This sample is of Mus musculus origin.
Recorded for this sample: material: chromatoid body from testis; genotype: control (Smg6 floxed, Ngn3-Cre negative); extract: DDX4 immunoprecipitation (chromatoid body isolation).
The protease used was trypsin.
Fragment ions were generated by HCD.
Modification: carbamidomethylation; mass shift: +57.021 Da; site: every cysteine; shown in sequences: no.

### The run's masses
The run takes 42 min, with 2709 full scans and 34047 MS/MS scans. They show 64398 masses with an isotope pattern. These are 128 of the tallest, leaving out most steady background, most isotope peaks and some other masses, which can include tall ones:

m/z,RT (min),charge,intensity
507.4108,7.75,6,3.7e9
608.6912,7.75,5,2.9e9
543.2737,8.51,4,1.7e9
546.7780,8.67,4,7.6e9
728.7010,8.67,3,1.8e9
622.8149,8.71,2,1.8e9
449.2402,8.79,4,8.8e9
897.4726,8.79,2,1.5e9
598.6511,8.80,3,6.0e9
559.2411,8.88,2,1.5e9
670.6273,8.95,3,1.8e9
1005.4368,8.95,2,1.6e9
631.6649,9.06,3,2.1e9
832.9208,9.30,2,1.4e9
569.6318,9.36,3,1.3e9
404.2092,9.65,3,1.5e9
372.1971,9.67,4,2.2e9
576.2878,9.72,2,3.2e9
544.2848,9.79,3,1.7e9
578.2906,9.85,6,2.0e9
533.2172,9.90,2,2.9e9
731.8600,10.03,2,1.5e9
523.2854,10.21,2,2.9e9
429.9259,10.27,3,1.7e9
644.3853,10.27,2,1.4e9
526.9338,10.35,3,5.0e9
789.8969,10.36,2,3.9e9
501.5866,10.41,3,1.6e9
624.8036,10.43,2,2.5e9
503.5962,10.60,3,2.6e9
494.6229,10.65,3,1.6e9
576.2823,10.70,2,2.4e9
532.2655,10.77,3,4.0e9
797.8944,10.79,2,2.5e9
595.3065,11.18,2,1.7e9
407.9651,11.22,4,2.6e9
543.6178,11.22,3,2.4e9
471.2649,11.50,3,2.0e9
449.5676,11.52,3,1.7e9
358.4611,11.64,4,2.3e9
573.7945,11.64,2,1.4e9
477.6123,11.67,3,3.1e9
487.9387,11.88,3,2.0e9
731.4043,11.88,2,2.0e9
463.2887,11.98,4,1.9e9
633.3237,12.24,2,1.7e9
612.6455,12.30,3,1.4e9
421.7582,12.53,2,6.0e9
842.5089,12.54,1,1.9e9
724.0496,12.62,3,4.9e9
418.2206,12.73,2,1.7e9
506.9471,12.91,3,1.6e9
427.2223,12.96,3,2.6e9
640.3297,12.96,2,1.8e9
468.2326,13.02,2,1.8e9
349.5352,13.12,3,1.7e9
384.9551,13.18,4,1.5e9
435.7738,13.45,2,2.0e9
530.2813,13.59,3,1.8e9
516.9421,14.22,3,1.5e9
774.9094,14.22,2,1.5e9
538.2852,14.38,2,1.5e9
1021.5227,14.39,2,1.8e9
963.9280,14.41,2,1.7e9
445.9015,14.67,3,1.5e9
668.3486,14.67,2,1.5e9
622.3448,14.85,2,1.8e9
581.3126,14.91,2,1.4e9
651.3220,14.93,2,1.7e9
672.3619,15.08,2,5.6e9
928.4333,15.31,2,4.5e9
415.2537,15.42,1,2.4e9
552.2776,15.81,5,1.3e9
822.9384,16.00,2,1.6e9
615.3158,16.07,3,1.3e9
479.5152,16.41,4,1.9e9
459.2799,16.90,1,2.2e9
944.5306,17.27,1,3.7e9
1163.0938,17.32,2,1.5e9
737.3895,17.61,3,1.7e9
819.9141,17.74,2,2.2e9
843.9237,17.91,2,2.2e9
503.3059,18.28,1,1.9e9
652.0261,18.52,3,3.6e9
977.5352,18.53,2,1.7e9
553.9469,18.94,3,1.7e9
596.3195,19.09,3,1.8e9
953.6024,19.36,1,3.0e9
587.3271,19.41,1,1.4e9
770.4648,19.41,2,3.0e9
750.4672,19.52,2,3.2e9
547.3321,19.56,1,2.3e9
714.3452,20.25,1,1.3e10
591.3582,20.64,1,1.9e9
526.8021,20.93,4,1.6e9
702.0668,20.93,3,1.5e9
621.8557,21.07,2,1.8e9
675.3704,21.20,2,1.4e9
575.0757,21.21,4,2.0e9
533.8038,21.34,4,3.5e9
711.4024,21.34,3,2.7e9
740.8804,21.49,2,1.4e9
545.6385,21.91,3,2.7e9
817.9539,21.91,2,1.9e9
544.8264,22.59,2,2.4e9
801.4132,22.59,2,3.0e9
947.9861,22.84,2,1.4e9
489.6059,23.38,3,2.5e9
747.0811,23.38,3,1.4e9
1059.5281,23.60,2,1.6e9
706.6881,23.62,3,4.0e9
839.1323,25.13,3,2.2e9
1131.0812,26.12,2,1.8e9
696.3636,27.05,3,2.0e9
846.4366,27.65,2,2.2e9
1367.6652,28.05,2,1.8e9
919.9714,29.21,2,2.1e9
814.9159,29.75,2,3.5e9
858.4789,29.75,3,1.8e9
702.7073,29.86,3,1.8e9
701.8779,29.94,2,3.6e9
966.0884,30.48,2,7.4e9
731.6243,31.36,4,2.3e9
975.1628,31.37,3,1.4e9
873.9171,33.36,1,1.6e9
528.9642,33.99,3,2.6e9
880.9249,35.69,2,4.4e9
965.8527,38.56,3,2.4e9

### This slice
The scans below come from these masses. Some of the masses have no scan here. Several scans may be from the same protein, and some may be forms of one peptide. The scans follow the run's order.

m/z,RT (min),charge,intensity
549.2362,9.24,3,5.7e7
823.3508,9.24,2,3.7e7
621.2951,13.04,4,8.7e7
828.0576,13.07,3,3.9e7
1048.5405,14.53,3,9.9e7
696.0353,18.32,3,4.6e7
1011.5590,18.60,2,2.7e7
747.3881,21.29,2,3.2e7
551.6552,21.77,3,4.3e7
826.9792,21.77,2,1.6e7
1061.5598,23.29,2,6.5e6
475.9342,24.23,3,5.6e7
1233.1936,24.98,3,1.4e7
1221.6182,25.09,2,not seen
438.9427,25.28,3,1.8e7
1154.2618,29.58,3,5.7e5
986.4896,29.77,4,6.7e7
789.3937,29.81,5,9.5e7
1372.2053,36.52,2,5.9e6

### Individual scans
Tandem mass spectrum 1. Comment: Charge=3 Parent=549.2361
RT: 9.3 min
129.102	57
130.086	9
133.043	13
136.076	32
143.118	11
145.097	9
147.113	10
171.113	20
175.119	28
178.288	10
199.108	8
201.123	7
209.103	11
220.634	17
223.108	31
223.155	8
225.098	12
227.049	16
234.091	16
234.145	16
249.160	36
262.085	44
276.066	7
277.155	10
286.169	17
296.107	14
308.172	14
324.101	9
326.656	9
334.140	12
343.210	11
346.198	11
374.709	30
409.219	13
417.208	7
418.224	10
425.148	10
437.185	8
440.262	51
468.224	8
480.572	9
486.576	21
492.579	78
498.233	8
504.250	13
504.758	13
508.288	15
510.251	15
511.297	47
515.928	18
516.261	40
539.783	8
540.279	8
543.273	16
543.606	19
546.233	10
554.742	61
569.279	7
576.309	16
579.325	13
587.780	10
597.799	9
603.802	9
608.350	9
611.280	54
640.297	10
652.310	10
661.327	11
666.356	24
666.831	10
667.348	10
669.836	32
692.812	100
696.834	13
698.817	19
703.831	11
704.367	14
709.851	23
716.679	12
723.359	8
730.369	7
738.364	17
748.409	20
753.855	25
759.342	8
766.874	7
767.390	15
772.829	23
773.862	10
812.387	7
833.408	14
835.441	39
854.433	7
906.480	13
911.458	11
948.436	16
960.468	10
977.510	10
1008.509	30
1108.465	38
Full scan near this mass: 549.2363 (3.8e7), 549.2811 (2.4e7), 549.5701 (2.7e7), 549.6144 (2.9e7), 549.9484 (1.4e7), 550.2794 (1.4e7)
Call: TCYICDEQGRESK (very strong, 99%)
Source protein: Protein AF-10 (Mllt10, O54826)
Marked peaks: 129.102 y1-H2O, 130.086 y1-NH3, 133.043 immonium C(cam), 136.076 immonium Y, 147.113 y1, 234.091 a2, 234.145 y2, 262.085 b2, 417.208 y7^2, 425.148 b3, 437.185 internal CYI, 554.742 y9^2, 576.309 y5, 611.280 y10^2, 692.812 y11^2, 704.367 y6, 772.829 y12^2, 833.408 y7, 948.436 y8, 1108.465 y9

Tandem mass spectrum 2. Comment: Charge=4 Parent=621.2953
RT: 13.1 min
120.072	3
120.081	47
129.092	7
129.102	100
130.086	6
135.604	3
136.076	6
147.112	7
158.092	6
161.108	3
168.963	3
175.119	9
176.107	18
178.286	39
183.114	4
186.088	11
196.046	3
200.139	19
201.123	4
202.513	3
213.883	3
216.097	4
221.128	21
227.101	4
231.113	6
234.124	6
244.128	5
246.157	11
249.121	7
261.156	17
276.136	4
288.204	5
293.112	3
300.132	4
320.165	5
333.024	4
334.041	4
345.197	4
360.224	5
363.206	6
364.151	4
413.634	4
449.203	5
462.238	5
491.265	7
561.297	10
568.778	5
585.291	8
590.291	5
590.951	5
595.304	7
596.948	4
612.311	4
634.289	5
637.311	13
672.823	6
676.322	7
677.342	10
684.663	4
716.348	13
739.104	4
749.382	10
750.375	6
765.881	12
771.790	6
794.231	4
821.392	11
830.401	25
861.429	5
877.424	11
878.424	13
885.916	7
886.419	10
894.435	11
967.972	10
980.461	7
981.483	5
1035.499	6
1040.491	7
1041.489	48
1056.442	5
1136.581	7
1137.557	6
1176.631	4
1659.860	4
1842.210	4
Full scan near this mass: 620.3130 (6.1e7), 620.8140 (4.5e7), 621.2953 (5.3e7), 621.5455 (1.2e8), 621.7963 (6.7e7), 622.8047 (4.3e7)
Call: FTNANFQEVSAHTSSGKDVSEAR (very strong, 99%)
Source protein: Protein AF-10 (Mllt10, O54826)
Marked peaks: 120.081 immonium F, 158.092 y1-NH3, 175.119 y1, 221.128 a2, 231.113 b2-H2O, 246.157 y2, 249.121 b2, 300.132 internal NAN, 462.238 y4, 561.297 y5, 568.778 y11^2, 637.311 y12^2, 672.823 y13^2, 676.322 y6, 716.348 y14^2, 765.881 y15^2, 821.392 y16-H2O^2, 830.401 y16^2, 861.429 y8, 885.916 y17-NH3^2, 886.419 y17-NH3^2 M+1, 894.435 y17^2, 967.972 y18^2, 1035.499 y10
Probably mixed in: AKYEAWMVNK, charge 2, m/z 620.31; its peaks: 147.112 y1, 200.139 b2, 261.156 y2, 360.224 y3, 363.206 b3, 491.265 y4, 677.342 y5, 877.424 y7, 1040.491 y8

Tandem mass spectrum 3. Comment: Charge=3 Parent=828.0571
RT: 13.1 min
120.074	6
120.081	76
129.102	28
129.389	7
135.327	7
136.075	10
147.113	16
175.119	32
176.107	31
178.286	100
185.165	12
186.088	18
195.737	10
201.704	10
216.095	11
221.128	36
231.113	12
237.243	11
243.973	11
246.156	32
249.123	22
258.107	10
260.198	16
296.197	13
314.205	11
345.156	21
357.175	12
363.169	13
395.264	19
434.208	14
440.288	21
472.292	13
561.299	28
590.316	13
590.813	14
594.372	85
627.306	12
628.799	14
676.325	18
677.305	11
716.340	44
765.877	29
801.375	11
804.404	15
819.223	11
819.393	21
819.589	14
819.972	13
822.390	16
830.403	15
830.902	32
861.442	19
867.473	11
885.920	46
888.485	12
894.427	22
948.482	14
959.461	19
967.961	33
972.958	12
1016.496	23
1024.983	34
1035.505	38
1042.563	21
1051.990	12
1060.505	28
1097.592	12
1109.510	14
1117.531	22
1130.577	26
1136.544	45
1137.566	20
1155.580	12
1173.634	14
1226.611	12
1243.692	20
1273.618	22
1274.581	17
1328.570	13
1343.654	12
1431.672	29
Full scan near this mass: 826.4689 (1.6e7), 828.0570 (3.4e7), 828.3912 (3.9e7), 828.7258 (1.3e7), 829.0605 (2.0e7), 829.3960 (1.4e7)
Same neutral mass as scan 2, in a different charge state and at about the same time. Recurring here: that scan's y6, y8, y10, y14^2, y15^2, y16^2, y17^2 and y18^2.
Call: FTNANFQEVSAHTSSGKDVSEAR (very strong, 99%)
Source protein: Protein AF-10 (Mllt10, O54826)
Marked peaks: 120.081 immonium F, 175.119 y1, 186.088 internal NA, 221.128 a2, 231.113 b2-H2O, 246.156 y2, 249.123 b2, 258.107 internal QE, 345.156 b3-H2O, 357.175 internal QEV, 363.169 b3, 434.208 b4, 561.299 y5, 628.799 y12-NH3^2, 676.325 y6, 677.305 b6-H2O, 716.340 y14^2, 765.877 y15^2, 822.390 p-NH3^3, 830.403 y16^2, 861.442 y8, 885.920 y17-NH3^2, 894.427 y17^2, 948.482 y9, 959.461 y18-NH3^2, 967.961 y18^2, 1024.983 y19^2, 1035.505 y10, 1051.990 y20-NH3^2, 1060.505 y20^2, 1117.531 y21^2, 1136.544 y11, 1273.618 y12, 1431.672 y14

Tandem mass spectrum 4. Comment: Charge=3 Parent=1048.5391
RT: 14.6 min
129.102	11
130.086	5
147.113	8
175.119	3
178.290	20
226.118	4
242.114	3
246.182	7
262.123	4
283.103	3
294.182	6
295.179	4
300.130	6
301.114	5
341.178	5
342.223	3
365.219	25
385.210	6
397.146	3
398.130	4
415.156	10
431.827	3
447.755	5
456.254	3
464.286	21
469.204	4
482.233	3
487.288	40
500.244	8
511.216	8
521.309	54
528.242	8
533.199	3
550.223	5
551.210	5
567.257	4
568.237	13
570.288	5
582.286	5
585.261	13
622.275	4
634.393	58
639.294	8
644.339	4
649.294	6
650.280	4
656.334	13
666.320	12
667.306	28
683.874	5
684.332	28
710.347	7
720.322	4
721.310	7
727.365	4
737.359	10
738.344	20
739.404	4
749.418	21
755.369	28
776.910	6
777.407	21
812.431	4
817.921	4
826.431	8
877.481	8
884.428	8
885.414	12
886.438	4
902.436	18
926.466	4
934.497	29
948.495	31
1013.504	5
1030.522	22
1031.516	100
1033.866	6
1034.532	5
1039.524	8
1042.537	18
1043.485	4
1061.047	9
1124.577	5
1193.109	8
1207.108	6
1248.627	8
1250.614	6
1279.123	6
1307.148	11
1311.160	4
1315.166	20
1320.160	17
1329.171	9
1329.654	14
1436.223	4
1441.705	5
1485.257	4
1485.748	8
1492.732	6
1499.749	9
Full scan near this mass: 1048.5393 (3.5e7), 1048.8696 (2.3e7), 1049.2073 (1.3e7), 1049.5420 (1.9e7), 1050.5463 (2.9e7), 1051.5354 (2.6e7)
Call: GRKPGAGRNPGTAVSASSPFPQGSFSGTPGSVK (strong, 90%)
Source protein: Protein AF-10 (Mllt10, O54826)
Marked peaks: 129.102 y1-H2O, 130.086 y1-NH3, 147.113 y1, 246.182 y2, 342.223 b3, 447.755 b9^2, 487.288 y5, 739.404 b16^2, 817.921 b18-NH3^2, 826.431 b18^2, 877.481 b9-NH3, 948.495 b20^2, 1039.524 y22-H2O^2, 1042.537 p-H2O^3, 1061.047 b22^2, 1124.577 b24-NH3^2, 1248.627 y13, 1320.160 b28-H2O^2, 1329.171 b28^2, 1492.732 y15

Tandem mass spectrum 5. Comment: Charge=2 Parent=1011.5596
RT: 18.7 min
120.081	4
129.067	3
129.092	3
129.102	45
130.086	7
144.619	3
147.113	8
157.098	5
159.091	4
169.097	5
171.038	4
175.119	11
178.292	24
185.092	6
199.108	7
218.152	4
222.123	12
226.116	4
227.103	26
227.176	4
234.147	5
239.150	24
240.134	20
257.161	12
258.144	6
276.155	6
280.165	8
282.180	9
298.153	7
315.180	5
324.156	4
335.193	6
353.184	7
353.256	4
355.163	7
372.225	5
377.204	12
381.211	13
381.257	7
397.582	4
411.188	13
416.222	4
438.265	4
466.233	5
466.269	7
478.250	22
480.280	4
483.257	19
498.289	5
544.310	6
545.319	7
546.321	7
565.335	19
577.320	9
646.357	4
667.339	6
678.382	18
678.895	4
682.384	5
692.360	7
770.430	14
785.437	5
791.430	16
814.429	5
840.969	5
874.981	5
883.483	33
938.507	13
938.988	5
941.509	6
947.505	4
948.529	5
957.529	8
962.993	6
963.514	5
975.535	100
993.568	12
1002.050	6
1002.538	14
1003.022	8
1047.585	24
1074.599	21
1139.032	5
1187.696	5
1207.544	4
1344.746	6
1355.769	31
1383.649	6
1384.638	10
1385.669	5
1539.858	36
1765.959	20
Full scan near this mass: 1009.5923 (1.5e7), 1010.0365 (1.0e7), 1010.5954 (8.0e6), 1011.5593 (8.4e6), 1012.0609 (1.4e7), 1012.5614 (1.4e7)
Call: KQPEPSPALVPSLTVTTEK (very strong, 99%)
Source protein: Protein AF-10 (Mllt10, O54826)
Marked peaks: 129.102 y1-H2O, 130.086 y1-NH3, 147.113 y1, 157.098 internal PS-CO, 169.097 internal PA, 185.092 internal PS, 199.108 internal PE-CO, 226.116 internal QP, 227.103 internal PE, 239.150 b2-H2O, 240.134 b2-NH3, 257.161 b2, 258.144 y2-H2O, 276.155 y2, 282.180 internal PAL, 324.156 internal PEP, 353.184 internal PSPA, 355.163 internal QPE, 377.204 y3, 411.188 internal PEPS, 466.233 b4-NH3, 466.269 internal PSPAL, 478.250 y4, 483.257 b4, 498.289 internal PSLTV, 565.335 internal PSPALV, 577.320 y5, 667.339 b6, 678.382 y13^2, 770.430 y15^2, 874.981 y17-NH3^2, 883.483 y17^2, 938.507 b18^2, 938.988 y18-NH3^2, 947.505 y18^2, 948.529 b9, 957.529 y9-H2O, 975.535 y9, 1002.538 p-H2O^2, 1047.585 b10, 1074.599 y10, 1187.696 y11, 1344.746 b13, 1355.769 y13, 1539.858 y15, 1765.959 y17

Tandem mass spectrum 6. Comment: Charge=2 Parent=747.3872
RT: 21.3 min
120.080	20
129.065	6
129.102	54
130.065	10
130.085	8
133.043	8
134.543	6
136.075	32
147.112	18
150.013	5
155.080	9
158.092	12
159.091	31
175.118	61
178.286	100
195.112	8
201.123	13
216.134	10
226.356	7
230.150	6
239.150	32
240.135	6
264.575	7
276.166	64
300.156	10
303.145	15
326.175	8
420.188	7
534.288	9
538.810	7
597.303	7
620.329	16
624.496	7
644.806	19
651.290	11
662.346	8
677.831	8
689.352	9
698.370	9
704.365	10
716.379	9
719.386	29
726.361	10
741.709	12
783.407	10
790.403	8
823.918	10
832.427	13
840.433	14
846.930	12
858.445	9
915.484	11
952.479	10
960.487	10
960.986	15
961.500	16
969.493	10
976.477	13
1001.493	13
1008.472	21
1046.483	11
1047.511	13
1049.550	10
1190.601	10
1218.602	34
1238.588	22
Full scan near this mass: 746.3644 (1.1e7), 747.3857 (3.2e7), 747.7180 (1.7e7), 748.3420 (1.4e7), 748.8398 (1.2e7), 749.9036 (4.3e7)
Call: VRFMQQWLETR (very strong, 99%)
Source protein: Acylphosphatase-1 (Acyp1, P56376)
Marked peaks: 120.080 immonium F, 158.092 y1-NH3, 159.091 immonium W, 175.118 y1, 239.150 b2-NH3, 276.166 y2, 534.288 b4, 662.346 b5, 704.365 y5, 790.403 b6, 832.427 y6, 960.487 y7, 976.477 b7, 1218.602 b9, 1238.588 y9

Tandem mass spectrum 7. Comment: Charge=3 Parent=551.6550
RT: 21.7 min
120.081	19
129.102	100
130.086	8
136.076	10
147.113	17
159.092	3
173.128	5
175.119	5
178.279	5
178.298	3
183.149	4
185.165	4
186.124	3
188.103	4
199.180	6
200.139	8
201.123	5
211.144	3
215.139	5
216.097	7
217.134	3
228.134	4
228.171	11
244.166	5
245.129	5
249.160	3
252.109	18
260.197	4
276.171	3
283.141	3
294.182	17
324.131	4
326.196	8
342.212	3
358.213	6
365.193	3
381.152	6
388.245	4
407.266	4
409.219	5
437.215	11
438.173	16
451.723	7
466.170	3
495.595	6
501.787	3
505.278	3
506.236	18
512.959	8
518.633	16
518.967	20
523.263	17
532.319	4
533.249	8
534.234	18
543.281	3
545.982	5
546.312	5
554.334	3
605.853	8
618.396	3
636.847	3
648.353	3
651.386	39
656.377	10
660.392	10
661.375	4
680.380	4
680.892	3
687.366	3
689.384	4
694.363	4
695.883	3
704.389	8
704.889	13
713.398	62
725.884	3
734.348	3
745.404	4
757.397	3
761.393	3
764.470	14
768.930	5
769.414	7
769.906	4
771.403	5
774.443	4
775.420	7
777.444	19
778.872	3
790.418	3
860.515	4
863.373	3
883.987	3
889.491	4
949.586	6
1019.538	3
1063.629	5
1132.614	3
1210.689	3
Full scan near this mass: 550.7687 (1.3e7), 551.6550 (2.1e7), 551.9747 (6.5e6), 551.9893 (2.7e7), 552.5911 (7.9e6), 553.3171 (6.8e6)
Call: VKNTFNGKLPFLFK (very strong, 99%)
Source protein: Mannose-6-phosphate isomerase (Mpi, Q924M7)
Marked peaks: 120.081 immonium F, 129.102 y1-H2O, 130.086 y1-NH3, 147.113 y1, 211.144 b2-NH3, 228.171 b2, 276.171 y2-H2O, 294.182 y2, 326.196 y5^2, 342.212 b3, 358.213 internal LPF, 407.266 y3, 501.787 b9^2, 505.278 internal PFLF, 518.633 y13^3, 518.967 y13^3 M+1, 532.319 y9^2, 545.982 p-NH3^3, 546.312 p-NH3^3 M+1, 554.334 y4, 605.853 y10^2, 651.386 y5, 656.377 y11^2, 704.389 y12-H2O^2, 704.889 y12-NH3^2, 713.398 y12^2, 761.393 b7, 764.470 y6, 768.930 y13-NH3^2, 777.444 y13^2, 889.491 b8, 949.586 y8, 1063.629 y9, 1210.689 y10

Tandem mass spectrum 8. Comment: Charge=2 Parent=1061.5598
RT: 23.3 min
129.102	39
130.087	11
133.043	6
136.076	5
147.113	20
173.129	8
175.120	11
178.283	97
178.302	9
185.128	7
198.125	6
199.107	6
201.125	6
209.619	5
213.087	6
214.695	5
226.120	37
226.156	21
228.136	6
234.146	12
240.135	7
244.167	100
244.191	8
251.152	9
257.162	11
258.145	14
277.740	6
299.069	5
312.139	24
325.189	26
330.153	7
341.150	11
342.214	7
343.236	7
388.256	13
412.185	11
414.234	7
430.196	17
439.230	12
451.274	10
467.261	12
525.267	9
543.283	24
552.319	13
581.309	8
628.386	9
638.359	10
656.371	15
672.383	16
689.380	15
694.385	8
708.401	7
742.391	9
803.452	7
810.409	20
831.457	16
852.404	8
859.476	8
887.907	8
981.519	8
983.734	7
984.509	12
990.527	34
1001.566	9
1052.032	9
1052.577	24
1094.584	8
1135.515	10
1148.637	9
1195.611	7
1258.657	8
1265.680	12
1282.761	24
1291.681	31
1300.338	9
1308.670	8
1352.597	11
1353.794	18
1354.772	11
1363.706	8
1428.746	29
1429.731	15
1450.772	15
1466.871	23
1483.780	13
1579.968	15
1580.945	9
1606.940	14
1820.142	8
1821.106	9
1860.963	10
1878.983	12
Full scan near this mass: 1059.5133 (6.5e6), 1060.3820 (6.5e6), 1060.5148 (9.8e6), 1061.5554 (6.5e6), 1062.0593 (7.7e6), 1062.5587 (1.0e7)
Call: AAPQVNIHGLFTNSPMTVPK (very strong, 99%)
Source protein: Isoform 2 of Spermatogenesis-associated protein 24 (Spata24, Q6P926-2)
Marked peaks: 129.102 y1-H2O, 130.087 y1-NH3, 147.113 y1, 226.156 y2-H2O, 240.135 b3, 244.167 y2, 312.139 internal PMT-H2O, 325.189 internal PQV, 330.153 internal PMT, 343.236 y3, 439.230 internal PQVN, 467.261 b5, 552.319 internal PQVNI, 581.309 b6, 672.383 y6, 689.380 internal PQVNIH, 694.385 b7, 742.391 y7-NH3, 831.457 b8, 981.519 y18-H2O^2, 984.509 b10-NH3, 990.527 y18^2, 1001.566 b10, 1052.577 p-H2O^2, 1148.637 b11, 1291.681 y12, 1363.706 b13, 1428.746 y13, 1450.772 b14, 1860.963 b18-H2O, 1878.983 b18
Probably mixed in: ETQALILAPTRELAVQIQK, charge 2, m/z 1061.61; its peaks: 388.256 y3, 430.196 b4, 543.283 b5, 656.371 b6, 1282.761 y11, 1353.794 y12, 1466.871 y13, 1579.968 y14

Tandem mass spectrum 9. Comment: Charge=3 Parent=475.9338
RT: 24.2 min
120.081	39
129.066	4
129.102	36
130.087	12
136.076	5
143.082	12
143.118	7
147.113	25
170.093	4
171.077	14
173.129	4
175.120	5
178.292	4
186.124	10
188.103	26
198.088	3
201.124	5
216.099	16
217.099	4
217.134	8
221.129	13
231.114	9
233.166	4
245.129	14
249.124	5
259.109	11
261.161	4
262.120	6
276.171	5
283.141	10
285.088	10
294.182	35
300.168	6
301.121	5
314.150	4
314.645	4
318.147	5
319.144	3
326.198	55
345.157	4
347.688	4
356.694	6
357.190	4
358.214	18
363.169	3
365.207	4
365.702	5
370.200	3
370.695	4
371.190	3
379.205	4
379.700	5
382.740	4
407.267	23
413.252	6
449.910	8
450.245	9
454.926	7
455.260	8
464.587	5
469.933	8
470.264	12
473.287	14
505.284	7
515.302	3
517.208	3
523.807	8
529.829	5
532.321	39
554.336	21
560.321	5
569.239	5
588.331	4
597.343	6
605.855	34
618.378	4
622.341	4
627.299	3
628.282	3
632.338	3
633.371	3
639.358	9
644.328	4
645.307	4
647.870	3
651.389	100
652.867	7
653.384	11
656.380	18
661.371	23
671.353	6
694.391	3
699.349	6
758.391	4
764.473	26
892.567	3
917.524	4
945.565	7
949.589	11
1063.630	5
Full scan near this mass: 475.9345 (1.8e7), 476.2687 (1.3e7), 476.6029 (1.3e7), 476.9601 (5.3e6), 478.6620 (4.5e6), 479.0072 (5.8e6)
Relative to scan 7, this peptide measures about 227.16 Da lighter. The peaks in common include scan 7's y5, y5^2, y6, y8, y9, y9^2, y10^2 and y11^2.
Call: NTFNGKLPFLFK (very strong, 99%)
Source protein: Mannose-6-phosphate isomerase (Mpi, Q924M7)
Marked peaks: 120.081 immonium F, 129.102 y1-H2O, 130.087 y1-NH3, 147.113 y1, 186.124 internal GK, 188.103 a2, 198.088 b2-H2O, 216.099 b2, 217.134 internal PF-CO, 221.129 internal TF-CO, 231.114 internal TF-H2O, 233.166 internal FL-CO, 245.129 internal PF, 249.124 internal TF, 261.161 internal FL, 262.120 internal FN, 276.171 y2-H2O, 294.182 y2, 300.168 internal NGK, 319.144 internal FNG, 326.198 y5^2, 345.157 b3-H2O, 358.214 internal LPF, 363.169 b3, 379.205 b7-H2O^2, 379.700 b7-NH3^2, 382.740 y6^2, 407.267 y3, 413.252 internal NGKL, 469.933 p-H2O^3, 470.264 p-NH3^3, 505.284 internal PFLF, 517.208 b5-NH3, 523.807 y9-NH3^2, 532.321 y9^2, 554.336 y4, 597.343 y10-NH3^2, 605.855 y10^2, 645.307 b6-NH3, 647.870 y11-NH3^2, 651.389 y5, 656.380 y11^2, 758.391 b7-NH3, 764.473 y6, 892.567 y7, 949.589 y8, 1063.630 y9

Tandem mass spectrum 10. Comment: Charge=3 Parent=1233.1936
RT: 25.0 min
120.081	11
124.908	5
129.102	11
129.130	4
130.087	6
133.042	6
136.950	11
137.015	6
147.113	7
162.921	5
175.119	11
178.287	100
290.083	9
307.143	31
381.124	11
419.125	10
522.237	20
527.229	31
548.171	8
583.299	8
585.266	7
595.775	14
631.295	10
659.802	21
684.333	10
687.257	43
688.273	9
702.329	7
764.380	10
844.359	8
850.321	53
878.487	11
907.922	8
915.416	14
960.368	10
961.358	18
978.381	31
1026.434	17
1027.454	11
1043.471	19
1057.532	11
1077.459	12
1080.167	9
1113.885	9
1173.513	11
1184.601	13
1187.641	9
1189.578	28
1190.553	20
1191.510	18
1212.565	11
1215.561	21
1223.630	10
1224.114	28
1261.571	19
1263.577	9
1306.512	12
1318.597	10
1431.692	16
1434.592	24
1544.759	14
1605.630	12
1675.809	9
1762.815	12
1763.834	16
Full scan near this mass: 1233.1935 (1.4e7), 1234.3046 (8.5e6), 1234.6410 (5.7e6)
Call: QAFHVTCAQFAGLLCEEEGNGADNVQYCGYCK at M+1 (strong, 95%)
Source protein: Protein AF-10 (Mllt10, O54826)
Marked peaks: 120.081 immonium F, 129.102 y1-H2O, 130.087 y1-NH3, 133.042 immonium C(cam), 147.113 y1, 307.143 y2, 381.124 internal YCG, 419.125 internal CEE, 522.237 b9^2, 527.229 y4, 583.299 b5, 595.775 b10^2, 631.295 b11^2, 659.802 b12^2, 684.333 b6, 687.257 y5, 764.380 b14-NH3^2, 850.321 y6, 915.416 b8, 961.358 y7-NH3, 978.381 y7, 1026.434 b9-NH3, 1043.471 b9, 1077.459 y8, 1173.513 b10-NH3, 1190.553 b10, 1191.510 y9, 1261.571 b11, 1306.512 y10, 1318.597 b12, 1431.692 b13, 1434.592 y12, 1544.759 b14, 1605.630 y14

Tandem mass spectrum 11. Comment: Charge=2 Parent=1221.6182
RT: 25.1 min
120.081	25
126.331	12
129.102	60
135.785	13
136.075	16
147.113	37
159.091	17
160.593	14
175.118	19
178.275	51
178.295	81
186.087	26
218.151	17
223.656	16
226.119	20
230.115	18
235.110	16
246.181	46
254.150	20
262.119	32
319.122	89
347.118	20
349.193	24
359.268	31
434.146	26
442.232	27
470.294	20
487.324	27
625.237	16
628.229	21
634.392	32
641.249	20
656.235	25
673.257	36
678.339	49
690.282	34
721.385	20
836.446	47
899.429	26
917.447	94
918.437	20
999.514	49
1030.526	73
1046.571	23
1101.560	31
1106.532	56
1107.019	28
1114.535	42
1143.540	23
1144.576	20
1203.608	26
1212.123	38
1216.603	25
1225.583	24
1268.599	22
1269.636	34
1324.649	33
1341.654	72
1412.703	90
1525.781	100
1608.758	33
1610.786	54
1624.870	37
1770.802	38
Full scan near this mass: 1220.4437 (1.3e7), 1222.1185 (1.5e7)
Call: ANFNNEKVIANLDYSDFQIVK (very strong, 99%)
Source protein: Acylphosphatase-1 (Acyp1, P56376)
Marked peaks: 120.081 immonium F, 129.102 y1-H2O, 136.075 immonium Y, 147.113 y1, 186.087 b2, 246.181 y2, 262.119 internal NF, 359.268 y3, 470.294 y4-NH3, 487.324 y4, 634.392 y5, 673.257 b6-NH3, 690.282 b6, 836.446 y7, 899.429 b8-H2O, 917.447 b8, 999.514 y8, 1030.526 b9, 1101.560 b10, 1114.535 y9, 1324.649 y11-NH3, 1341.654 y11, 1412.703 y12, 1525.781 y13, 1624.870 y14

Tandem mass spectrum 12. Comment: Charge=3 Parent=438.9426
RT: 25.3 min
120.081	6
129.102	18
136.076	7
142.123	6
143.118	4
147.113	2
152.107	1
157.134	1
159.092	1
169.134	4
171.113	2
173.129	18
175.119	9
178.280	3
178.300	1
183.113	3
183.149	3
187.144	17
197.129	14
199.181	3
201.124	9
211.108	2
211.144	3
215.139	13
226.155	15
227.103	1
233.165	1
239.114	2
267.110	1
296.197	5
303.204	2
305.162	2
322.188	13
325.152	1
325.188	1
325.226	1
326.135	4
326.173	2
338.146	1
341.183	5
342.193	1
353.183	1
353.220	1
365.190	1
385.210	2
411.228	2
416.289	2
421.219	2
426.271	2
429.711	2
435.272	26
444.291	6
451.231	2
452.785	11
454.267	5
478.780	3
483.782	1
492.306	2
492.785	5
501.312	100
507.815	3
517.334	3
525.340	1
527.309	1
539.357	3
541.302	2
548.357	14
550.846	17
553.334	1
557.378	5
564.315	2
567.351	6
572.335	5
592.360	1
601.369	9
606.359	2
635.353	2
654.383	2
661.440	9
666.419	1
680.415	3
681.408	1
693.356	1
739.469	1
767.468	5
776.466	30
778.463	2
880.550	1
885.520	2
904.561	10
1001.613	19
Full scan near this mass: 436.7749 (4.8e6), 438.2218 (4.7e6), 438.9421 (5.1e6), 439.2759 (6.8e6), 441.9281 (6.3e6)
Call: ITVPKDLLIFR (very strong, 99%)
Source protein: Mannose-6-phosphate isomerase (Mpi, Q924M7)
Marked peaks: 120.081 immonium F, 173.129 internal TV-CO, 175.119 y1, 183.113 internal TV-H2O, 187.144 a2, 197.129 b2-H2O, 201.124 internal TV, 215.139 b2, 226.155 internal PK, 296.197 b3-H2O, 305.162 y2-NH3, 322.188 y2, 325.226 internal VPK, 341.183 internal PKD, 426.271 internal TVPK, 435.272 y3, 452.785 y7^2, 454.267 internal PKDL, 492.306 y8-H2O^2, 501.312 y8^2, 539.357 b5, 548.357 y4, 550.846 y9^2, 567.351 internal PKDLL, 592.360 y10-H2O^2, 601.369 y10^2, 654.383 b6, 661.440 y5, 739.469 a7, 767.468 b7, 776.466 y6, 880.550 b8, 904.561 y7, 1001.613 y8

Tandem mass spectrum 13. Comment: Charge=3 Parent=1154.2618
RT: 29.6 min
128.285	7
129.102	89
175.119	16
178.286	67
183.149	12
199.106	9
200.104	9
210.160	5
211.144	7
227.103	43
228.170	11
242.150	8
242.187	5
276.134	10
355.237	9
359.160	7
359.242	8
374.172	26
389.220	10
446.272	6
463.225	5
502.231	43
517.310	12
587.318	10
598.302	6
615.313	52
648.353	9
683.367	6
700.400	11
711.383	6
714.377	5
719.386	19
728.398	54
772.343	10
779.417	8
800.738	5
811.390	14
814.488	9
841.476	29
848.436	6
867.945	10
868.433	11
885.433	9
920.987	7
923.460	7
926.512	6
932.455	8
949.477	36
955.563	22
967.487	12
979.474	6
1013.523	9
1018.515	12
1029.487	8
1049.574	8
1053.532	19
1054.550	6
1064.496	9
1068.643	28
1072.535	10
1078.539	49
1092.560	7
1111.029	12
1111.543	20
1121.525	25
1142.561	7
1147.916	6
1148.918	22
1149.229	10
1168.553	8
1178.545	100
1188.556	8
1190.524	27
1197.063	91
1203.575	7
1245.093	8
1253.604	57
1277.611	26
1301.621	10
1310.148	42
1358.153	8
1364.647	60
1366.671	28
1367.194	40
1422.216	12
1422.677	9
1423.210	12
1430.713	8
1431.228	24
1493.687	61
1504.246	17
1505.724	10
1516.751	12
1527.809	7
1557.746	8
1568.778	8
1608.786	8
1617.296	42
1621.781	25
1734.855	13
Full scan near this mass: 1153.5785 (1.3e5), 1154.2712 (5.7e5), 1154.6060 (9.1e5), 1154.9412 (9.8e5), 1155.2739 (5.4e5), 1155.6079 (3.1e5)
Call: KVPEFQLLIGDDATAQLKESVGGDTEAMASALR (very strong, 99%)
Source protein: Mannose-6-phosphate isomerase (Mpi, Q924M7)
Marked peaks: 175.119 y1, 199.106 internal PE-CO, 200.104 internal AQ, 210.160 b2-H2O, 211.144 b2-NH3, 227.103 internal PE, 228.170 b2, 242.150 internal QL, 242.187 internal LK, 276.134 internal FQ, 359.242 y3, 374.172 internal PEF, 389.220 internal FQL, 446.272 y4, 502.231 internal PEFQ, 517.310 y5, 615.313 internal PEFQL, 648.353 y6, 711.383 b6-H2O, 719.386 y7, 728.398 internal PEFQLL, 811.390 y16^2, 848.436 y8, 867.945 y17^2, 923.460 y18-NH3^2, 932.455 y9-NH3, 949.477 y9, 955.563 b8, 967.487 y19^2, 1053.532 y21^2, 1064.496 y10, 1068.643 b9, 1078.539 y31^3, 1111.029 y22^2, 1121.525 y11, 1168.553 y23^2, 1178.545 y12, 1188.556 y24-NH3^2, 1197.063 y24^2, 1245.093 y25-NH3^2, 1253.604 y25^2, 1277.611 y13, 1301.621 y26-NH3^2, 1310.148 y26^2, 1364.647 y14, 1366.671 y27^2, 1422.216 y28-NH3^2, 1430.713 y28^2, 1493.687 y15, 1504.246 y29^2, 1527.809 b14, 1568.778 y30^2, 1608.786 y31-NH3^2, 1617.296 y31^2, 1621.781 y16, 1734.855 y17

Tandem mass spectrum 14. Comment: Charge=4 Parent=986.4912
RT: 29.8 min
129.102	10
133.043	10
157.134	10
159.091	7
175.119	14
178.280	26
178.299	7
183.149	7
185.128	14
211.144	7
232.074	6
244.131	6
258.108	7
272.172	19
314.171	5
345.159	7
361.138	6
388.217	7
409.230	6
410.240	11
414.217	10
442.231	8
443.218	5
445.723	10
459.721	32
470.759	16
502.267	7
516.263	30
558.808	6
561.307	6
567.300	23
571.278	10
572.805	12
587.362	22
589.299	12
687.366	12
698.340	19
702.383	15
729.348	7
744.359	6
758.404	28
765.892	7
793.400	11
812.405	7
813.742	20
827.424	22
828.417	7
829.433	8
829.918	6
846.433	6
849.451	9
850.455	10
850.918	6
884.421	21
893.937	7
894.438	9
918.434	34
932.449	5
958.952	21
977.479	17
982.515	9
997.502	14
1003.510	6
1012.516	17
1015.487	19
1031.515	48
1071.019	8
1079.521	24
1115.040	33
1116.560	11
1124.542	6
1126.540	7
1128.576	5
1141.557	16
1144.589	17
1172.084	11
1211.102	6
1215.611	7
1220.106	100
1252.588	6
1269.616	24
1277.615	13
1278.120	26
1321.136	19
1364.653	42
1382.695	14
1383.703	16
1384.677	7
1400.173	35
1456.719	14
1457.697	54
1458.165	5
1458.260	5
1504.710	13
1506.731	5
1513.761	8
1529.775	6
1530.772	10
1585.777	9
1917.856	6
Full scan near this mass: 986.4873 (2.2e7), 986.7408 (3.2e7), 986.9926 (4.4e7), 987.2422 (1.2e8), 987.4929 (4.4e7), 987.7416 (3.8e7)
Call: VGSKSEVACLLASSDPLAQISEDKPYAELWMGTHPR (very strong, 99%)
Source protein: Mannose-6-phosphate isomerase (Mpi, Q924M7)
Marked peaks: 129.102 a2, 133.043 immonium C(cam), 159.091 immonium W, 175.119 y1, 183.149 internal PL-CO, 211.144 internal PL, 232.074 internal AC, 244.131 b3, 272.172 y2, 345.159 internal ACL, 361.138 internal ASSD, 409.230 y3, 410.240 internal PLAQ, 442.231 b5-NH3, 459.721 b9^2, 516.263 b10^2, 567.300 y5, 572.805 b11^2, 687.366 b7, 698.340 y6, 729.348 y12^2, 744.359 b15-NH3^2, 758.404 b8, 793.400 y13^2, 813.742 y21^3, 850.918 y14^2, 884.421 y7, 918.434 b9, 958.952 y16^2, 997.502 y8, 1015.487 y17^2, 1031.515 b10, 1071.019 y18-NH3^2, 1079.521 y18^2, 1115.040 y19^2, 1126.540 y9, 1211.102 y21-H2O^2, 1220.106 y21^2, 1277.615 y22^2, 1278.120 y22^2 M+1, 1321.136 y23^2, 1364.653 y24^2, 1400.173 y25^2, 1456.719 y26^2, 1457.697 y12, 1585.777 y13
Probably mixed in: ALEQFLQEYFDGNLKR, charge 2, m/z 986.00; its peaks: 185.128 b2, 314.171 b3, 587.362 y5, 589.299 b5, 702.383 b6, 849.451 y7, 1012.516 y8, 1141.557 y9, 1269.616 b10, 1529.775 y12

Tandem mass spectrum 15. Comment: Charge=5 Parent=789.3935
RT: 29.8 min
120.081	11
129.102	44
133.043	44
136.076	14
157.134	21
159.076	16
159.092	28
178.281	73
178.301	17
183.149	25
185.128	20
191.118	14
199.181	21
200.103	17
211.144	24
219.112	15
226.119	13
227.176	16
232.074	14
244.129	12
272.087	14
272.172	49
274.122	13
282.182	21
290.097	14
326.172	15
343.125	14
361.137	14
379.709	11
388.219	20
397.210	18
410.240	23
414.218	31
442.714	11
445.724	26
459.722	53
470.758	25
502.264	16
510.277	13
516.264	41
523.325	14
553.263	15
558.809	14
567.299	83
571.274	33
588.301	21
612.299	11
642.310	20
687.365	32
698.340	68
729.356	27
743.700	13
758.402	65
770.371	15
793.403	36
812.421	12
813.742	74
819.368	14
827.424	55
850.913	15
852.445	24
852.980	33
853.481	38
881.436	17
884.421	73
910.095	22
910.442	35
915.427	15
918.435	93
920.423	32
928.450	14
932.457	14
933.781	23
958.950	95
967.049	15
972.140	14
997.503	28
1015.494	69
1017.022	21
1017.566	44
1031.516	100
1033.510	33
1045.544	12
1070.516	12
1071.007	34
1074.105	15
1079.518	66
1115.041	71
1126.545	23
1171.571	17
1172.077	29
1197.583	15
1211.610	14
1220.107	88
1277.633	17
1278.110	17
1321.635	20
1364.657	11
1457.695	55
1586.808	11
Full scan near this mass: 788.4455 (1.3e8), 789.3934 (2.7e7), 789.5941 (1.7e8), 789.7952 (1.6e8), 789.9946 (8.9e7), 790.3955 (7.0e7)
The same neutral mass as scan 14, at another charge and at about the same time. Recurring here: that scan's y16^2, y17^2, y18^2, y19^2, y21^2, y21^3, y22^2 and y24^2.
Call: VGSKSEVACLLASSDPLAQISEDKPYAELWMGTHPR (very strong, 99%)
Source protein: Mannose-6-phosphate isomerase (Mpi, Q924M7)
Marked peaks: 129.102 a2, 133.043 immonium C(cam), 136.076 immonium Y, 157.134 internal LA-CO, 159.076 internal AS, 159.092 immonium W, 183.149 internal PL-CO, 185.128 internal LA, 199.181 internal LL-CO, 200.103 internal AQ, 211.144 internal PL, 226.119 b3-H2O, 227.176 internal LL, 232.074 internal AC, 244.129 b3, 272.087 internal SSD-H2O, 272.172 y2, 274.122 internal CL, 282.182 internal PLA, 290.097 internal SSD, 326.172 internal DPL, 361.137 internal ASSD, 379.709 b8^2, 397.210 internal DPLA, 410.240 internal PLAQ, 442.714 y7^2, 459.722 b9^2, 510.277 y4, 516.264 b10^2, 523.325 internal PLAQI, 567.299 y5, 571.274 b6-NH3, 588.301 b6, 687.365 b7, 698.340 y6, 729.356 y12^2, 743.700 y19^3, 758.402 b8, 793.403 y13^2, 813.742 y21^3, 850.913 y14^2, 884.421 y7, 910.095 y24^3, 915.427 y15^2, 918.435 b9, 933.781 y25^3, 958.950 y16^2, 997.503 y8, 1015.494 y17^2, 1031.516 b10, 1070.516 y18-H2O^2, 1071.007 y18-NH3^2, 1079.518 y18^2, 1115.041 y19^2, 1126.545 y9, 1171.571 y20^2, 1172.077 y20^2 M+1, 1197.583 y10, 1211.610 y21-NH3^2, 1220.107 y21^2, 1277.633 y22^2, 1364.657 y24^2, 1457.695 y12

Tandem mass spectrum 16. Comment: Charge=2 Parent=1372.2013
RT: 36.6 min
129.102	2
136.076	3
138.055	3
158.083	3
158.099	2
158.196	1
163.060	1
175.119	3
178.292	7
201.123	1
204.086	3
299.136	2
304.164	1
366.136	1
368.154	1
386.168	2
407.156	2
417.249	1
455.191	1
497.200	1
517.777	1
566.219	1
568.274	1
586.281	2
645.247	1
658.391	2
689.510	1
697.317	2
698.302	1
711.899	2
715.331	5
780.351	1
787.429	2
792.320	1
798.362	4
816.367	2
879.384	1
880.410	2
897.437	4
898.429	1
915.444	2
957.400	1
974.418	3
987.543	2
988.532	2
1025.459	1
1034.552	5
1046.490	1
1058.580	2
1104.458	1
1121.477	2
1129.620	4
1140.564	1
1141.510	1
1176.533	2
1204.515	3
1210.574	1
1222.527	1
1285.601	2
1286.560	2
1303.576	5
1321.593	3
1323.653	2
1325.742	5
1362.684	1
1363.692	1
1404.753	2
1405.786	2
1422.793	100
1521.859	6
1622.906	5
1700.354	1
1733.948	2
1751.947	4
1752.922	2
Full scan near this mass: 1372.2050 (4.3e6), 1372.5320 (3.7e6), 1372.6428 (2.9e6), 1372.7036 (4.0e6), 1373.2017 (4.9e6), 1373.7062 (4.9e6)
Call: YDQPSNSSLETVPPVAASIEQLLER (strong, 90%)
Source protein: Protein AF-10 (Mllt10, O54826)
Marked peaks: 136.076 immonium Y, 175.119 y1, 201.123 internal SL, 299.136 internal PSN, 304.164 y2, 386.168 internal PSNS, 407.156 b3, 417.249 y3, 586.281 internal PSNSSL, 658.391 y5, 711.899 y13^2, 787.429 y6, 792.320 b7, 974.418 b9-H2O, 987.543 y8, 1058.580 y9, 1104.458 b10-NH3, 1121.477 b10, 1129.620 y10, 1204.515 b11-H2O, 1222.527 b11, 1303.576 b12-H2O, 1321.593 b12, 1325.742 y12, 1363.692 p-NH3^2, 1405.786 y13-NH3, 1422.793 y13, 1521.859 y14, 1622.906 y15, 1733.948 y16-H2O, 1751.947 y16

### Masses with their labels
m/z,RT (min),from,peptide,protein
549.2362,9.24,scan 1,TCYICDEQGRESK,Mllt10
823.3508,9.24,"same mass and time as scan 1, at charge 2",TCYICDEQGRESK,Mllt10
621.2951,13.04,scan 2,FTNANFQEVSAHTSSGKDVSEAR,Mllt10
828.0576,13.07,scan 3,FTNANFQEVSAHTSSGKDVSEAR,Mllt10
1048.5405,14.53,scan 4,GRKPGAGRNPGTAVSASSPFPQGSFSGTPGSVK,Mllt10
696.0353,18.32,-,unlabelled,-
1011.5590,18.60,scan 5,KQPEPSPALVPSLTVTTEK,Mllt10
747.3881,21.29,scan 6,VRFMQQWLETR,Acyp1
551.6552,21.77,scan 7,VKNTFNGKLPFLFK,Mpi
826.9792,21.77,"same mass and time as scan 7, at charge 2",VKNTFNGKLPFLFK,Mpi
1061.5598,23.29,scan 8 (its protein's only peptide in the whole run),AAPQVNIHGLFTNSPMTVPK,Spata24 (rests on one peptide)
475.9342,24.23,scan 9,NTFNGKLPFLFK,Mpi
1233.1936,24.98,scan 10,QAFHVTCAQFAGLLCEEEGNGADNVQYCGYCK at M+1,Mllt10
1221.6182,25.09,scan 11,ANFNNEKVIANLDYSDFQIVK,Acyp1
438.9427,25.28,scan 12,ITVPKDLLIFR,Mpi
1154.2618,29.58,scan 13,KVPEFQLLIGDDATAQLKESVGGDTEAMASALR,Mpi
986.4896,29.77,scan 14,VGSKSEVACLLASSDPLAQISEDKPYAELWMGTHPR,Mpi
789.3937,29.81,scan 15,VGSKSEVACLLASSDPLAQISEDKPYAELWMGTHPR,Mpi
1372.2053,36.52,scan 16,YDQPSNSSLETVPPVAASIEQLLER,Mllt10

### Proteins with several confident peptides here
- Scans 1, 2, 3, 4, 5, 10 and 16: 6 peptides of Protein AF-10 (Mllt10, O54826). These scans cover residues 136-148, 164-195, 247-265, 289-311, 329-361 and 700-724 of its 1068 residues.
- Scans 6 and 11: 2 peptides of Acylphosphatase-1 (Acyp1, P56376). These scans cover residues 59-69 and 79-99 of its 99 residues.
- Scans 7, 9, 12, 13, 14 and 15: 5 peptides of Mannose-6-phosphate isomerase (Mpi, Q924M7). These scans cover residues 21-56, 86-99, 163-195 and 408-418 of its 423 residues.